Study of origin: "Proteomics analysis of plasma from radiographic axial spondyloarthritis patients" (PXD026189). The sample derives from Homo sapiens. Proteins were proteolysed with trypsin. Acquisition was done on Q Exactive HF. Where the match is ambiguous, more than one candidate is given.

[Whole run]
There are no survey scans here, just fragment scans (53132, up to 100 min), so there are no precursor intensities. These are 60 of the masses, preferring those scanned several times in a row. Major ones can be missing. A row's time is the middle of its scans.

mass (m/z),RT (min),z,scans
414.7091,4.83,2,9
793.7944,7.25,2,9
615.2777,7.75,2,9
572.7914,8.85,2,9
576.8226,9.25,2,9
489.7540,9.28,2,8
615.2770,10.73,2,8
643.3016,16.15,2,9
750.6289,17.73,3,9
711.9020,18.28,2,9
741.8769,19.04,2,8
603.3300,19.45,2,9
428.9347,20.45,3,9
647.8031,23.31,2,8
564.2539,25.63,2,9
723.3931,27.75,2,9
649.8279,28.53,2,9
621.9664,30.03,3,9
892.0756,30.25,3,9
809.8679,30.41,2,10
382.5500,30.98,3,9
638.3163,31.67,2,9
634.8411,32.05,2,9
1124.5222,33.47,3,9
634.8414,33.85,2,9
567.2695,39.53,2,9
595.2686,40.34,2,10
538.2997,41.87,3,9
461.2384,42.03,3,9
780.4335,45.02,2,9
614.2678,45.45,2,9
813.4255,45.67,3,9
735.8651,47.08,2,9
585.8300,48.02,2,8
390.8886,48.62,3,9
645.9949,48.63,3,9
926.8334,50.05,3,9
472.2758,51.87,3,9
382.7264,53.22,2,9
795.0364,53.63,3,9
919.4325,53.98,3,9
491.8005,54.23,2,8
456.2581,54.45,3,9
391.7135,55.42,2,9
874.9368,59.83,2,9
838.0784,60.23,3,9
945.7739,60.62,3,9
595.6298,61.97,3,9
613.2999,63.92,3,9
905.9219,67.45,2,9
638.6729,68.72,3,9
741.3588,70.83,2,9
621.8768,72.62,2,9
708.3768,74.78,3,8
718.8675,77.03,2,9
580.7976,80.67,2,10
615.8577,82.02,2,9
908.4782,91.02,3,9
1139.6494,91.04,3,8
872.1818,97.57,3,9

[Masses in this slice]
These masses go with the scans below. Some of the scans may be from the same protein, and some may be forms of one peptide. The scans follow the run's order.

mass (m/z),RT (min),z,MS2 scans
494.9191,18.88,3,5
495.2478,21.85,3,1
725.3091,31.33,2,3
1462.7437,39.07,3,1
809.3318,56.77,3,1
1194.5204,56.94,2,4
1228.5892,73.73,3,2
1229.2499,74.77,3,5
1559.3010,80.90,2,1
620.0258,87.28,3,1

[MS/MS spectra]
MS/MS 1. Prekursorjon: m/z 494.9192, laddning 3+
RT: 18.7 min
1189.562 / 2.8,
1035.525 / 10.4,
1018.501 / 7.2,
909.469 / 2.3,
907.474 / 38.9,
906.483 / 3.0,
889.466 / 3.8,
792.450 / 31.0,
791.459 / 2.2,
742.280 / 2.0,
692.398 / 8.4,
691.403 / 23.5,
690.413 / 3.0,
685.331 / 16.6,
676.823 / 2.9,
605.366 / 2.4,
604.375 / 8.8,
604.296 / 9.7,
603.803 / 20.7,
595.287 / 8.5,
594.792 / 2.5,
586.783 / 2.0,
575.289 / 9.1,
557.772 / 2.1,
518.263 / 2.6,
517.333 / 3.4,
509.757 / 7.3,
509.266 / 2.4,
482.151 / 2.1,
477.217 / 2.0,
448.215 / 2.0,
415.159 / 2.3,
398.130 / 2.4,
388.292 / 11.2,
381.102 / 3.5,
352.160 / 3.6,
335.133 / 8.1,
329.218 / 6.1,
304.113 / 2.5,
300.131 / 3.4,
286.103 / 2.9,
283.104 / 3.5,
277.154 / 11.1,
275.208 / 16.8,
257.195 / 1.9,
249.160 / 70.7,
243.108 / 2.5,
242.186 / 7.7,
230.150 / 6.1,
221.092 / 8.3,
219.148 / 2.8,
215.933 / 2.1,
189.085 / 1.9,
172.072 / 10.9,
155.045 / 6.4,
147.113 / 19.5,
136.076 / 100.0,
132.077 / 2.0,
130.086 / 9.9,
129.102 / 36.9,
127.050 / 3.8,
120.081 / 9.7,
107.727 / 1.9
ID: IYGNQDTSSQ[+0.9840]LKK
Reliability: 99%
From: Inter-alpha-trypsin inhibitor heavy chain H2 (ITIH2, P19823)
Matched peaks: y1-H2O+ (129.102); y1-NH3+ (130.086); Y immonium (136.076); y1+ (147.113); internal GN (172.072); internal TS (189.085); internal YG (221.092); internal LK (242.186); internal NQ (243.108); a2+ (249.160); y2-H2O+ (257.195); y2+ (275.208); b2+ (277.154); internal DTS-H2O (286.103); internal GNQ (300.131); internal DTS (304.113); internal YGN (335.133); y3+ (388.292); internal GNQD (415.159); b4+ (448.215); y9-H2O++ (509.266); y9-NH3++ (509.757); y4+ (517.333); y9++ (518.263); y10++ (575.289); y11-H2O++ (594.792); y11-NH3++ (595.287); y11++ (603.803); y5+ (604.375); y12-NH3++ (676.823); y12++ (685.331); y6+ (691.403); y7+ (792.450); y8-H2O+ (889.466); y8+ (907.474); y9-NH3+ (1018.501); y9+ (1035.525); y11-NH3+ (1189.562)

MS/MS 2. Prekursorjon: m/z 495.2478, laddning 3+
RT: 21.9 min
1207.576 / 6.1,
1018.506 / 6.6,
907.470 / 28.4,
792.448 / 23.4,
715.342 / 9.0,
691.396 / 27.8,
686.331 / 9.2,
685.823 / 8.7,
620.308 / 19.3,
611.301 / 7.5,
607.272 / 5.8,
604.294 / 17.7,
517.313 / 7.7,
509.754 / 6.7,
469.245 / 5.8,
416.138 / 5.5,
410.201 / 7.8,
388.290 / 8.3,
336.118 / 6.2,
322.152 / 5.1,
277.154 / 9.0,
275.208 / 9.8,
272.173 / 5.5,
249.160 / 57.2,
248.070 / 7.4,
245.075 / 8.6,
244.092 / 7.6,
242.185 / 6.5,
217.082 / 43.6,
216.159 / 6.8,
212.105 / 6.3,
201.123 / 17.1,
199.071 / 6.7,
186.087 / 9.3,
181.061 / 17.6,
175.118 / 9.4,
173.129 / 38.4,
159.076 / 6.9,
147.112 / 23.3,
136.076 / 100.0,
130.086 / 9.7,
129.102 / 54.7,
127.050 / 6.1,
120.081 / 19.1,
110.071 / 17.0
Compared with scan 1, this peptide measures about 0.99 Da heavier. Recurring here: that scan's b2+, y1+, y2+, y3+, y6+, y7+ and y8+. Moved by the same mass, divided by the ion's charge: scan 1's y11++ to 604.294, y12++ to 685.823.
ID: IYGN[+0.9840]QDTSSQ[+0.9840]LKK
Reliability: 55%
Other possibilities: IYGNQ[+0.9840]DTSSQ[+0.9840]LKK [40%]
The doubt is over which residue is modified.
From: Inter-alpha-trypsin inhibitor heavy chain H2 (ITIH2, P19823)
Matched peaks, taking the likeliest candidate: y1-H2O+ (129.102); y1-NH3+ (130.086); Y immonium (136.076); y1+ (147.112); internal DT-H2O (199.071); internal DT (217.082); internal LK (242.185); internal N[+0.9840]Q (244.092); a2+ (249.160); y2+ (275.208); b2+ (277.154); internal YGN[+0.9840] (336.118); y3+ (388.290); internal GN[+0.9840]QD (416.138); y9-NH3++ (509.754); y11++ (604.294); y12++ (685.823); y6+ (691.396); y7+ (792.448); y8+ (907.470); y9-NH3+ (1018.506); y11+ (1207.576)

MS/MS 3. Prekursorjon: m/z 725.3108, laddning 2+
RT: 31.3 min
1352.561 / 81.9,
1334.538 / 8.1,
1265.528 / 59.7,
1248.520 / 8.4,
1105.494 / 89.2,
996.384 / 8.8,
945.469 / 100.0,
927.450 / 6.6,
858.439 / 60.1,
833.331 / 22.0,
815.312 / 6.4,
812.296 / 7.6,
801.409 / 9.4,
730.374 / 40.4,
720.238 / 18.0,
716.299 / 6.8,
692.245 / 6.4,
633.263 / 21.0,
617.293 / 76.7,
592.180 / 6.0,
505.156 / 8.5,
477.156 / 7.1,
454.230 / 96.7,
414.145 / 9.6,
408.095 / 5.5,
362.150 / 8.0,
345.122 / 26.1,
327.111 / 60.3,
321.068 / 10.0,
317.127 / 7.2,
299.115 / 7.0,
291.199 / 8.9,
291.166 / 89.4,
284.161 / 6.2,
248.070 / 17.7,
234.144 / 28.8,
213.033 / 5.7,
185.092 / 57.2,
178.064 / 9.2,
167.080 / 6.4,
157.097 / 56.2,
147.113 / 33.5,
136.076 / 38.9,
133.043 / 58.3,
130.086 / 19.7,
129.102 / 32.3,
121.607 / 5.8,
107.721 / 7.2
ID: PSC[+57.0215]C[+57.0215]SGALYYGSK
Reliability: 99%
From: Inter-alpha-trypsin inhibitor heavy chain H2 (ITIH2, P19823)
Matched peaks: y1-H2O+ (129.102); y1-NH3+ (130.086); C(cam) immonium (133.043); Y immonium (136.076); y1+ (147.113); a2+ (157.097); b2-H2O+ (167.080); b2+ (185.092); y2+ (234.144); internal SC[+57.0215] (248.070); y3+ (291.166); a3+ (317.127); internal C[+57.0215]C[+57.0215] (321.068); b3-H2O+ (327.111); b3+ (345.122); y4+ (454.230); a4+ (477.156); b4+ (505.156); b5+ (592.180); y5+ (617.293); y11++ (633.263); a7+ (692.245); prec-H2O++ (716.299); b7+ (720.238); y6+ (730.374); y7+ (801.409); b8-H2O+ (815.312); b8+ (833.331); y8+ (858.439); y9-H2O+ (927.450); y9+ (945.469); b9+ (996.384); y10+ (1105.494); y11-NH3+ (1248.520); y11+ (1265.528); y12-H2O+ (1334.538); y12+ (1352.561)

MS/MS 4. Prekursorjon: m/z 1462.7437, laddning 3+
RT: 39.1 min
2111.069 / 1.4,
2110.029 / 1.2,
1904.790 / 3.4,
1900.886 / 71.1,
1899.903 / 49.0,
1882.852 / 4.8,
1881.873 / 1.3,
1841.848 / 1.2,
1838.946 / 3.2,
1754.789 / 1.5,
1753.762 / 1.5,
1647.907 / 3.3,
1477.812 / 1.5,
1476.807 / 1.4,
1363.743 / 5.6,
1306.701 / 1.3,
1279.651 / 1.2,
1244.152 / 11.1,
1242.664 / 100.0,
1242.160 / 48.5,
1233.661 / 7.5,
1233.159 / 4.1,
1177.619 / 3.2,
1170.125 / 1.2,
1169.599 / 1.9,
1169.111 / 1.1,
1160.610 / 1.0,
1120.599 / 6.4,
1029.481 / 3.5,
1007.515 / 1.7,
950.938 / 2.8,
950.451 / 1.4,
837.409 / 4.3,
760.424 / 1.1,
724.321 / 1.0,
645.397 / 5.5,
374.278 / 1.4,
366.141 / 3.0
ID: TLM[+15.9949]GVDPGYKHGC[+57.0215]KLAIISPTSQILHTDVVYLHC[+57.0215]GQGFR selected as M+1
Reliability: 30%
Other possibilities: C[+57.0215]QEEEKPVVIHSPGFYTGKPGYKLC[+57.0215]M[+15.9949]RLHLQLPTAQR selected as M+2 [15%]; C[+57.0215]QEEEKPVVIHSPGFYTGKP[+15.9949]GYKLC[+57.0215]MRLHLQLPTAQR selected as M+2 [10%]; something unlisted [45%]
Matched peaks, taking the likeliest candidate: y6+ (724.321); b15++ (837.409)

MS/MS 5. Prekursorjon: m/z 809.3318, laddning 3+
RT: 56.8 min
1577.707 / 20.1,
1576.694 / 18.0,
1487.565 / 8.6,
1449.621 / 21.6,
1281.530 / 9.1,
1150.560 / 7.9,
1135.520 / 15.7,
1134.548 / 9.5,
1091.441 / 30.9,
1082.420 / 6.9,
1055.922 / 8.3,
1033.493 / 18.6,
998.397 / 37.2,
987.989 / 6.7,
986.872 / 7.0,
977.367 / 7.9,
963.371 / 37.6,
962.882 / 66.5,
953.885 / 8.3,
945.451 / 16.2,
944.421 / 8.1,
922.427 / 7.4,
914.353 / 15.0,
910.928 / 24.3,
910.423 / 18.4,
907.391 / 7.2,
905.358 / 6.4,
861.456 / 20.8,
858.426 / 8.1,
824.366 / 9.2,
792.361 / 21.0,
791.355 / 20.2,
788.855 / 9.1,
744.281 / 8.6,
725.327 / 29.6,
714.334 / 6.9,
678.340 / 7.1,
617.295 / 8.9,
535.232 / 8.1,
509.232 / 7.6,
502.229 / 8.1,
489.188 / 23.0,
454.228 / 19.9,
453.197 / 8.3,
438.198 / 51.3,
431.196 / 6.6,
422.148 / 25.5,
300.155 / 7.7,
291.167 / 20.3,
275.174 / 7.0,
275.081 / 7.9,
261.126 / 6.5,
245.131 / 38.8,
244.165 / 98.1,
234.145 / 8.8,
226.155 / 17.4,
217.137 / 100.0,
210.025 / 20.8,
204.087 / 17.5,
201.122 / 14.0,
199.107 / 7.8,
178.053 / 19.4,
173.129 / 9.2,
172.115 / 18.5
Against scan 3, the neutral mass is about 976.37 Da heavier. Shared peaks include that scan's y2+, y3+, y4+, y5+, y8+ and y9+.
ID: MLADAPPQDPSC[+57.0215]C[+57.0215]SGALYYGSK with a calcium ion in place of two protons (+37.947 Da); the site is not settled
Reliability: 90%
From: Inter-alpha-trypsin inhibitor heavy chain H2 (ITIH2, P19823)
Matched peaks: a2+ (217.137); y2+ (234.145); b2+ (245.131); y3+ (291.167); internal LAD (300.155); b4+ (431.196); y4+ (454.228); b5+ (502.229); y5+ (617.295); b7-H2O+ (678.340); y8+ (858.426); y16-H2O++ (905.358); y16++ (914.353); y9+ (945.451); y17-H2O++ (953.885); y17++ (962.882); b9+ (977.367); y18++ (998.397); y19++ (1055.922); y20-H2O++ (1082.420); y20++ (1091.441); y13+ (1449.621)

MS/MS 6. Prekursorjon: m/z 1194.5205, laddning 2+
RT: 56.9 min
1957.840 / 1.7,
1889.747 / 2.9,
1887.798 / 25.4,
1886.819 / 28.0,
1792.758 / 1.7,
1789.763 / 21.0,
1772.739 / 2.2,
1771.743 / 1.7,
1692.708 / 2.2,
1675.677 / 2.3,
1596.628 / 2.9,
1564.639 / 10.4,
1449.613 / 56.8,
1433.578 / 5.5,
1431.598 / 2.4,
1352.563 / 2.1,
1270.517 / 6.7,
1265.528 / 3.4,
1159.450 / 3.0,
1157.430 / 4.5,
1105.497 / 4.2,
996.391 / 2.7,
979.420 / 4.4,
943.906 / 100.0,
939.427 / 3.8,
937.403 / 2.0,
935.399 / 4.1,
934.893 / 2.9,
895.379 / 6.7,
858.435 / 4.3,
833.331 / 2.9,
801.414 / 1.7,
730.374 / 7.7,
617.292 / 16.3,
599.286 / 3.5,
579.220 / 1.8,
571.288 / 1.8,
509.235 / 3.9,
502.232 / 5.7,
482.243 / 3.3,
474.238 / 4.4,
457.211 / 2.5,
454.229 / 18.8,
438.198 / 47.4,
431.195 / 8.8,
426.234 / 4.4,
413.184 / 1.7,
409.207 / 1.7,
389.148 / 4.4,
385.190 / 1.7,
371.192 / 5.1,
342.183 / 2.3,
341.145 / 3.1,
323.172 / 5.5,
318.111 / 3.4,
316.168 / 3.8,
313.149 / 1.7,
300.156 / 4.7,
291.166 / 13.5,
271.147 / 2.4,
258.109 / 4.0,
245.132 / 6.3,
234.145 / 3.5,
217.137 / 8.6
Relative to scan 5, this peptide measures about 37.95 Da lighter. Recurring here: that scan's b4+, b5+, y2+, y3+, y4+, y5+, y8+ and y13+. Moved by the same mass, divided by the ion's charge: that scan's b9+ to 939.427, y16++ to 895.379, y17++ to 943.906, y18++ to 979.420.
ID: MLADAPPQDPSC[+57.0215]C[+57.0215]SGALYYGSK
Reliability: 99%
From: Inter-alpha-trypsin inhibitor heavy chain H2 (ITIH2, P19823)
Matched peaks: a2+ (217.137); y2+ (234.145); b2+ (245.132); internal ADA (258.109); y3+ (291.166); internal LAD (300.156); b3+ (316.168); internal PPQ (323.172); internal PQD (341.145); internal LADA (371.192); b4-H2O+ (413.184); b4+ (431.195); internal PPQD (438.198); y4+ (454.229); a5+ (474.238); b5+ (502.232); a6+ (571.288); b6+ (599.286); y5+ (617.292); y6+ (730.374); y7+ (801.414); y8+ (858.435); y16++ (895.379); y17-H2O++ (934.893); y17-NH3++ (935.399); b9+ (939.427); y17++ (943.906); y18++ (979.420); y10+ (1105.497); y11+ (1265.528); y12+ (1352.563); y13-H2O+ (1431.598); y13+ (1449.613); y14+ (1564.639); y15-NH3+ (1675.677); y15+ (1692.708); b17+ (1771.743); y16-NH3+ (1772.739); y16+ (1789.763); y17+ (1886.819); y18+ (1957.840)

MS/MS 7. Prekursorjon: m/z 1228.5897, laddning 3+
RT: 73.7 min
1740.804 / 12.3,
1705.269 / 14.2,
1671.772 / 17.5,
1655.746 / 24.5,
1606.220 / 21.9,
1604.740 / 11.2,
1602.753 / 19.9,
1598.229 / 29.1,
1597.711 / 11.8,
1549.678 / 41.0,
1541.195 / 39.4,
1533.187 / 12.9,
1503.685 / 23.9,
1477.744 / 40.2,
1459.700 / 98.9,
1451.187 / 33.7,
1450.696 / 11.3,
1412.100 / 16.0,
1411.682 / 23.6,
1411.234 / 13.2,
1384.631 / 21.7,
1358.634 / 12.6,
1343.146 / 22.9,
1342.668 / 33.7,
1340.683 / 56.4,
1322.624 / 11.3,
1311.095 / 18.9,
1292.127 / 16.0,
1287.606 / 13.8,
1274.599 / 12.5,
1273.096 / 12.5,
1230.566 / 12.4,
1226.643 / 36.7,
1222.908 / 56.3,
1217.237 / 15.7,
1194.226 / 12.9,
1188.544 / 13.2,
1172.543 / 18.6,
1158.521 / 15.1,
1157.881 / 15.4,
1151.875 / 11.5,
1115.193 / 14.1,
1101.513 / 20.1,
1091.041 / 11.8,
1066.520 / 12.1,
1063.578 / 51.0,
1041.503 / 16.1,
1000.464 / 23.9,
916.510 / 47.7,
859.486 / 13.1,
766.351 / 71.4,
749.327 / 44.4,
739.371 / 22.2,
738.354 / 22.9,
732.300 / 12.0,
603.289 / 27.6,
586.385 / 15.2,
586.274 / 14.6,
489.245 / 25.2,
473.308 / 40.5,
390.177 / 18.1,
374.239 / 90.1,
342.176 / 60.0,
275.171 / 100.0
ID: NVQFNYPHTSVTDVTQNNFHNYFGGSEIVVAGK
Reliability: 99%
From: Inter-alpha-trypsin inhibitor heavy chain H2 (ITIH2, P19823)
Matched peaks: y3+ (275.171); b3+ (342.176); y4+ (374.239); internal QFN (390.177); y5+ (473.308); b4+ (489.245); y6+ (586.385); b5+ (603.289); a6+ (738.354); y14++ (739.371); b6-NH3+ (749.327); b6+ (766.351); y9+ (859.486); y10+ (916.510); b8+ (1000.464); y19++ (1041.503); y11+ (1063.578); y20++ (1091.041); b9+ (1101.513); b20++ (1172.543); b10+ (1188.544); prec-NH3+++ (1222.908); y12+ (1226.643); b11+ (1287.606); y24++ (1292.127); b22++ (1311.095); y13+ (1340.683); y25++ (1342.668); b23++ (1384.631); y27-H2O++ (1450.696); y27-NH3++ (1451.187); y27++ (1459.700); y14+ (1477.744); b13+ (1503.685); b27++ (1549.678); b28-NH3++ (1597.711); b14+ (1602.753); b28++ (1606.220); b29++ (1655.746); y30++ (1671.772); b31++ (1740.804)

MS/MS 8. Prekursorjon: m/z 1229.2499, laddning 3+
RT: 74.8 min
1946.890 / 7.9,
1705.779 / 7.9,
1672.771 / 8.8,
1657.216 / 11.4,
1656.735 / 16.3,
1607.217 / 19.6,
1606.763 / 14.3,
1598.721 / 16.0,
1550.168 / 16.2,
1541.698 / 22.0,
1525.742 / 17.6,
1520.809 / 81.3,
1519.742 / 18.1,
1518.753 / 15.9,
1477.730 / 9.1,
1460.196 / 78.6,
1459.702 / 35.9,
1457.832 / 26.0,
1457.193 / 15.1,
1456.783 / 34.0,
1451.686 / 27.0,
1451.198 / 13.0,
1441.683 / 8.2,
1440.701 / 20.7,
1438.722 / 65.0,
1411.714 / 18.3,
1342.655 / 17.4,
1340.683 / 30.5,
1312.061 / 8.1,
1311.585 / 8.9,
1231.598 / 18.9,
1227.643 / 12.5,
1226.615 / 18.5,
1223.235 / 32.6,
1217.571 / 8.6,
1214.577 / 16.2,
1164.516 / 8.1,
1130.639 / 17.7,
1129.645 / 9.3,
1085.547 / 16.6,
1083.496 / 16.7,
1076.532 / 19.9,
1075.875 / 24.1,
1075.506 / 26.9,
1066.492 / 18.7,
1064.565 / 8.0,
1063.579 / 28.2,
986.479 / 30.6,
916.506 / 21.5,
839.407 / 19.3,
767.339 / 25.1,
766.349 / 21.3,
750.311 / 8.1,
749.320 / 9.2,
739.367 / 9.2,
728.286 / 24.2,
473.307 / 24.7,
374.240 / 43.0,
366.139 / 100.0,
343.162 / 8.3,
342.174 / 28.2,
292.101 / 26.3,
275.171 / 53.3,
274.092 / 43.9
ID: N[+0.9840]VQFNYPHTSVTDVTQNNFHNYFGGSEIVVAGK selected as M+1
Reliability: 60%
Other possibilities: NVQFNYPHTSVTDVTQNN[+0.9840]FHNYFGGSEIVVAGK selected as M+1 [15%]; something unlisted [25%]
From: Inter-alpha-trypsin inhibitor heavy chain H2 (ITIH2, P19823), if the peptide is right
Matched peaks, taking the likeliest candidate: y3+ (275.171); b3+ (343.162); y4+ (374.240); y5+ (473.307); y14++ (739.367); b6-H2O+ (749.320); b6-NH3+ (750.311); b6+ (767.339); y10+ (916.506); y11+ (1063.579); b20-NH3++ (1164.516); prec-NH3+++ (1223.235); b22++ (1311.585); y13+ (1340.683); y25++ (1342.655); y27-NH3++ (1451.198); y27++ (1459.702); y27++ iso1 (1460.196); y14+ (1477.730); b27++ (1550.168); b30++ (1705.779); b17+ (1946.890)

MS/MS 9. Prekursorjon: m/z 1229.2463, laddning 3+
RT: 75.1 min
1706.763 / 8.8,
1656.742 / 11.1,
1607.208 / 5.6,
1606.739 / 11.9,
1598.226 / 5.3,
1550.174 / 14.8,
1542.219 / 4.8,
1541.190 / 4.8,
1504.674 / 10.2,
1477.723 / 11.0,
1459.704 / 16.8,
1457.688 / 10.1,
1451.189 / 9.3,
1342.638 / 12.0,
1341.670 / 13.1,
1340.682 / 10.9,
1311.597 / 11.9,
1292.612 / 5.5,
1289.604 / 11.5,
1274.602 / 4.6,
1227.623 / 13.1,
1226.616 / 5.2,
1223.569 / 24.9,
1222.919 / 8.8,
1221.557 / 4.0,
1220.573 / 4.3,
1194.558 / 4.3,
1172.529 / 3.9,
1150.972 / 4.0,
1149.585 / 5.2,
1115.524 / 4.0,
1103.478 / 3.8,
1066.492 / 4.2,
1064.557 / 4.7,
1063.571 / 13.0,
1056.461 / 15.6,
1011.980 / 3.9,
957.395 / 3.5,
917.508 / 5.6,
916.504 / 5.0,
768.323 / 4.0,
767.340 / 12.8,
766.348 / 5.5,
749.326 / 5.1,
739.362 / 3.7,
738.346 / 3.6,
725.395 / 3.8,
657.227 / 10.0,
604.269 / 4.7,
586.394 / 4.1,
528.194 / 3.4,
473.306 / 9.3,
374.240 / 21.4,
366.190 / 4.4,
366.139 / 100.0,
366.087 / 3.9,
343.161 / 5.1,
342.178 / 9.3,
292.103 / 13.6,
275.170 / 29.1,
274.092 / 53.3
ID: N[+0.9840]VQFNYPHTSVTDVTQNNFHNYFGGSEIVVAGK selected as M+1
Reliability: 35%
Other possibilities: NVQFN[+0.9840]YPHTSVTDVTQNNFHNYFGGSEIVVAGK selected as M+1 [20%]; something unlisted [45%]
From: Inter-alpha-trypsin inhibitor heavy chain H2 (ITIH2, P19823), if the peptide is right
Matched peaks, taking the likeliest candidate: y3+ (275.170); b3+ (343.161); y4+ (374.240); y5+ (473.306); y6+ (586.394); b5+ (604.269); y14++ (739.362); b6-H2O+ (749.326); b6+ (767.340); y10+ (916.504); y10+ iso1 (917.508); y11+ (1063.571); b21-NH3++ (1221.557); prec-H2O+++ (1222.919); b22++ (1311.597); y13+ (1340.682); y25++ (1342.638); y27-NH3++ (1451.189); y27++ (1459.704); y14+ (1477.723); b13+ (1504.674); b27-H2O++ (1541.190); b27++ (1550.174); b28-NH3++ (1598.226); b28++ (1606.739)

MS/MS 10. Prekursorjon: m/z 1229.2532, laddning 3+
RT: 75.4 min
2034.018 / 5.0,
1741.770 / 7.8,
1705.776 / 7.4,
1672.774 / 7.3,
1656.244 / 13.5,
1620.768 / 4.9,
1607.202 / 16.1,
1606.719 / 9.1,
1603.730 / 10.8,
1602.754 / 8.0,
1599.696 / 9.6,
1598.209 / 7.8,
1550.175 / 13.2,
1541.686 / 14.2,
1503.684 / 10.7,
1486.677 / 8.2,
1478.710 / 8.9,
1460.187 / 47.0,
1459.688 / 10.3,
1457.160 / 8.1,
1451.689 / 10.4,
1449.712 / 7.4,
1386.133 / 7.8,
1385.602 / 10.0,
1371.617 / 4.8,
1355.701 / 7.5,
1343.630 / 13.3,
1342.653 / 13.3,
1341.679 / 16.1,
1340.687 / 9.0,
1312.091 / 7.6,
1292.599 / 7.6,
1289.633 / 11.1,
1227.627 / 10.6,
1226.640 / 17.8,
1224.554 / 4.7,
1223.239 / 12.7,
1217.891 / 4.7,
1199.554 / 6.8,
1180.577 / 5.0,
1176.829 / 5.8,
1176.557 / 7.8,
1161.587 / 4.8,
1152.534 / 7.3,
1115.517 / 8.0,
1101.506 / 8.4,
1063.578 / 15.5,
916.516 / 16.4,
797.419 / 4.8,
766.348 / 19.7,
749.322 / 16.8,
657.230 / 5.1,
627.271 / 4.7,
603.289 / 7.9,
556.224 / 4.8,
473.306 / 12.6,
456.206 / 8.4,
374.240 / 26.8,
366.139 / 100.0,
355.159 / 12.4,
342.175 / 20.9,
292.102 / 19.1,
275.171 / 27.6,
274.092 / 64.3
ID: NVQFNYPHTSVTDVTQNNFHN[+0.9840]YFGGSEIVVAGK selected as M+1
Reliability: 85%
Other possibilities: something unlisted [15%]
From: Inter-alpha-trypsin inhibitor heavy chain H2 (ITIH2, P19823)
Matched peaks: y3+ (275.171); b3+ (342.175); y4+ (374.240); y5+ (473.306); b5+ (603.289); b6-NH3+ (749.322); b6+ (766.348); y10+ (916.516); y11+ (1063.578); b9+ (1101.506); y22++ (1199.554); prec-NH3+++ (1223.239); y12+ (1226.640); y24++ (1292.599); y13+ (1341.679); b12-NH3+ (1371.617); y27-NH3++ (1451.689); y27++ (1460.187); y14+ (1478.710); b13-NH3+ (1486.677); b13+ (1503.684); b27-NH3++ (1541.686); b27++ (1550.175); b28-NH3++ (1598.209); b14+ (1602.754); b28++ (1606.719); b29++ (1656.244); b30++ (1705.776)

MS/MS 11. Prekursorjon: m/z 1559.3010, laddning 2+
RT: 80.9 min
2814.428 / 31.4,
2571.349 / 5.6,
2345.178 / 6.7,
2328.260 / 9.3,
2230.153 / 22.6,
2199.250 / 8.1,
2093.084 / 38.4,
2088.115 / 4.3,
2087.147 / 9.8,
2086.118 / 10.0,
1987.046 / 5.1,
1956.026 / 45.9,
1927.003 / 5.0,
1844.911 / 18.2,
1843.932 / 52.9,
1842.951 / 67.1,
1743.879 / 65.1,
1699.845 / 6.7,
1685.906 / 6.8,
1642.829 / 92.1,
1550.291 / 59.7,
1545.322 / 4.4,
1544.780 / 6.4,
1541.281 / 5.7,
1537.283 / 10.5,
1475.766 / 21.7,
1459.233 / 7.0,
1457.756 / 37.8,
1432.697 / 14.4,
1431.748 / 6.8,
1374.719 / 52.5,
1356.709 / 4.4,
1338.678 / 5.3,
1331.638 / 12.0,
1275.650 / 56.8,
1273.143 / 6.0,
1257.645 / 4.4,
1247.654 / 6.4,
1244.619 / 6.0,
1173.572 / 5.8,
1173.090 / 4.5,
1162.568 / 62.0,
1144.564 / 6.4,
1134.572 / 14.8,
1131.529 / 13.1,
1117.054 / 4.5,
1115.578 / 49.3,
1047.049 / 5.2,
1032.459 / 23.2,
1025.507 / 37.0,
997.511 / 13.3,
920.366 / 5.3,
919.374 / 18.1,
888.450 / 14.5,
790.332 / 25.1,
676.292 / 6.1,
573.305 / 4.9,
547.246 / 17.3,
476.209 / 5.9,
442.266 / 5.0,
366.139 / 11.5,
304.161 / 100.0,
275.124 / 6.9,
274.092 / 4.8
ID: SILQMSLDHHIVTPLTSLVIENEAGDER
Reliability: 99%
From: Inter-alpha-trypsin inhibitor heavy chain H2 (ITIH2, P19823)
Matched peaks: internal HH (275.124); y2+ (304.161); b4+ (442.266); y4+ (476.209); y5+ (547.246); b5+ (573.305); y6+ (676.292); y7+ (790.332); b8+ (888.450); y8+ (919.374); a9+ (997.511); b9+ (1025.507); y9+ (1032.459); y19++ (1047.049); y20++ (1115.578); y10+ (1131.529); a10+ (1134.572); b10-H2O+ (1144.564); b10+ (1162.568); y21++ (1173.090); y11+ (1244.619); a11+ (1247.654); b11-H2O+ (1257.645); y23++ (1273.143); b11+ (1275.650); y12+ (1331.638); y24++ (1338.678); b12-H2O+ (1356.709); b12+ (1374.719); y13+ (1432.697); b13-H2O+ (1457.756); y26++ (1459.233); b13+ (1475.766); prec-H2O++ (1550.291); y15+ (1642.829); b15+ (1685.906); y16+ (1743.879); y17+ (1842.951); y18+ (1956.026); b19+ (2086.118); y19+ (2093.084); y20+ (2230.153); b21+ (2328.260); y21+ (2345.178); b23+ (2571.349); b26+ (2814.428)

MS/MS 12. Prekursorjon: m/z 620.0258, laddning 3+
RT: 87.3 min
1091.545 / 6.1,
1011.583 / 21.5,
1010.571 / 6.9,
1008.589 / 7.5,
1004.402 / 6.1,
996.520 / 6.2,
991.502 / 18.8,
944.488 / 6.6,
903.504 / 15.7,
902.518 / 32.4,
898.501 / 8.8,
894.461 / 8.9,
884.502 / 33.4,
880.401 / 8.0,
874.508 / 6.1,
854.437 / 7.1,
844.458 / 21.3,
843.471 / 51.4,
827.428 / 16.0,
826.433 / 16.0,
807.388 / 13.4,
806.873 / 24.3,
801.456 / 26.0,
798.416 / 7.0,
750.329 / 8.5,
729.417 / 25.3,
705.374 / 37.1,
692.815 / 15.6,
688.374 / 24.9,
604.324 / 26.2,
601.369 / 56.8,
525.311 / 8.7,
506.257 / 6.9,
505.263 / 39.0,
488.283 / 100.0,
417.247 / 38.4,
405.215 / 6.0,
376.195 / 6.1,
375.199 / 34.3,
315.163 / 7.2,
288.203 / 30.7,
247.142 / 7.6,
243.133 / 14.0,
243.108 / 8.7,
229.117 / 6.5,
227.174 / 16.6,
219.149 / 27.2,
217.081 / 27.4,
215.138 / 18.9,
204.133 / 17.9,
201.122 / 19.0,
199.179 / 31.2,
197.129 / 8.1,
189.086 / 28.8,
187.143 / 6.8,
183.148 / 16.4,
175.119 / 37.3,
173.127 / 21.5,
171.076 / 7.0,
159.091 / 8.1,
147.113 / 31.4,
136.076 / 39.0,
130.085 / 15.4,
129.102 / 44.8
ID: no reliable match

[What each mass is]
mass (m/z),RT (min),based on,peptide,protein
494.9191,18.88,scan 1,IYGNQDTSSQ[+0.9840]LKK,ITIH2
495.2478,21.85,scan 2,IYGN[+0.9840]QDTSSQ[+0.9840]LKK (site uncertain),ITIH2
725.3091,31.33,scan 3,PSC[+57.0215]C[+57.0215]SGALYYGSK,ITIH2
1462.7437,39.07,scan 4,TLM[+15.9949]GVDPGYKHGC[+57.0215]KLAIISPTSQILHTDVVYLHC[+57.0215]GQGFR selected as M+1 (only a guess),-
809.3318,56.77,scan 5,"MLADAPPQDPSC[+57.0215]C[+57.0215]SGALYYGSK plus a calcium ion in place of two protons (+37.947 Da), site not determined",ITIH2
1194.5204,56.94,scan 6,MLADAPPQDPSC[+57.0215]C[+57.0215]SGALYYGSK,ITIH2
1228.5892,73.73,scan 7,NVQFNYPHTSVTDVTQNNFHNYFGGSEIVVAGK,ITIH2
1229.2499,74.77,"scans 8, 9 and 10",NVQFNYPHTSVTDVTQNNFHN[+0.9840]YFGGSEIVVAGK selected as M+1,ITIH2
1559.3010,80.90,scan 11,SILQMSLDHHIVTPLTSLVIENEAGDER,ITIH2
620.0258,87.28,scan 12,unknown,-

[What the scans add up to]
- Scans 1, 2, 3, 5, 6, 7, 10 and 11: 5 peptides of Inter-alpha-trypsin inhibitor heavy chain H2 (ITIH2, P19823). These scans cover residues 476-488, 500-532 and 611-660 of its 946 residues. Scans 8 and 9 may belong here too.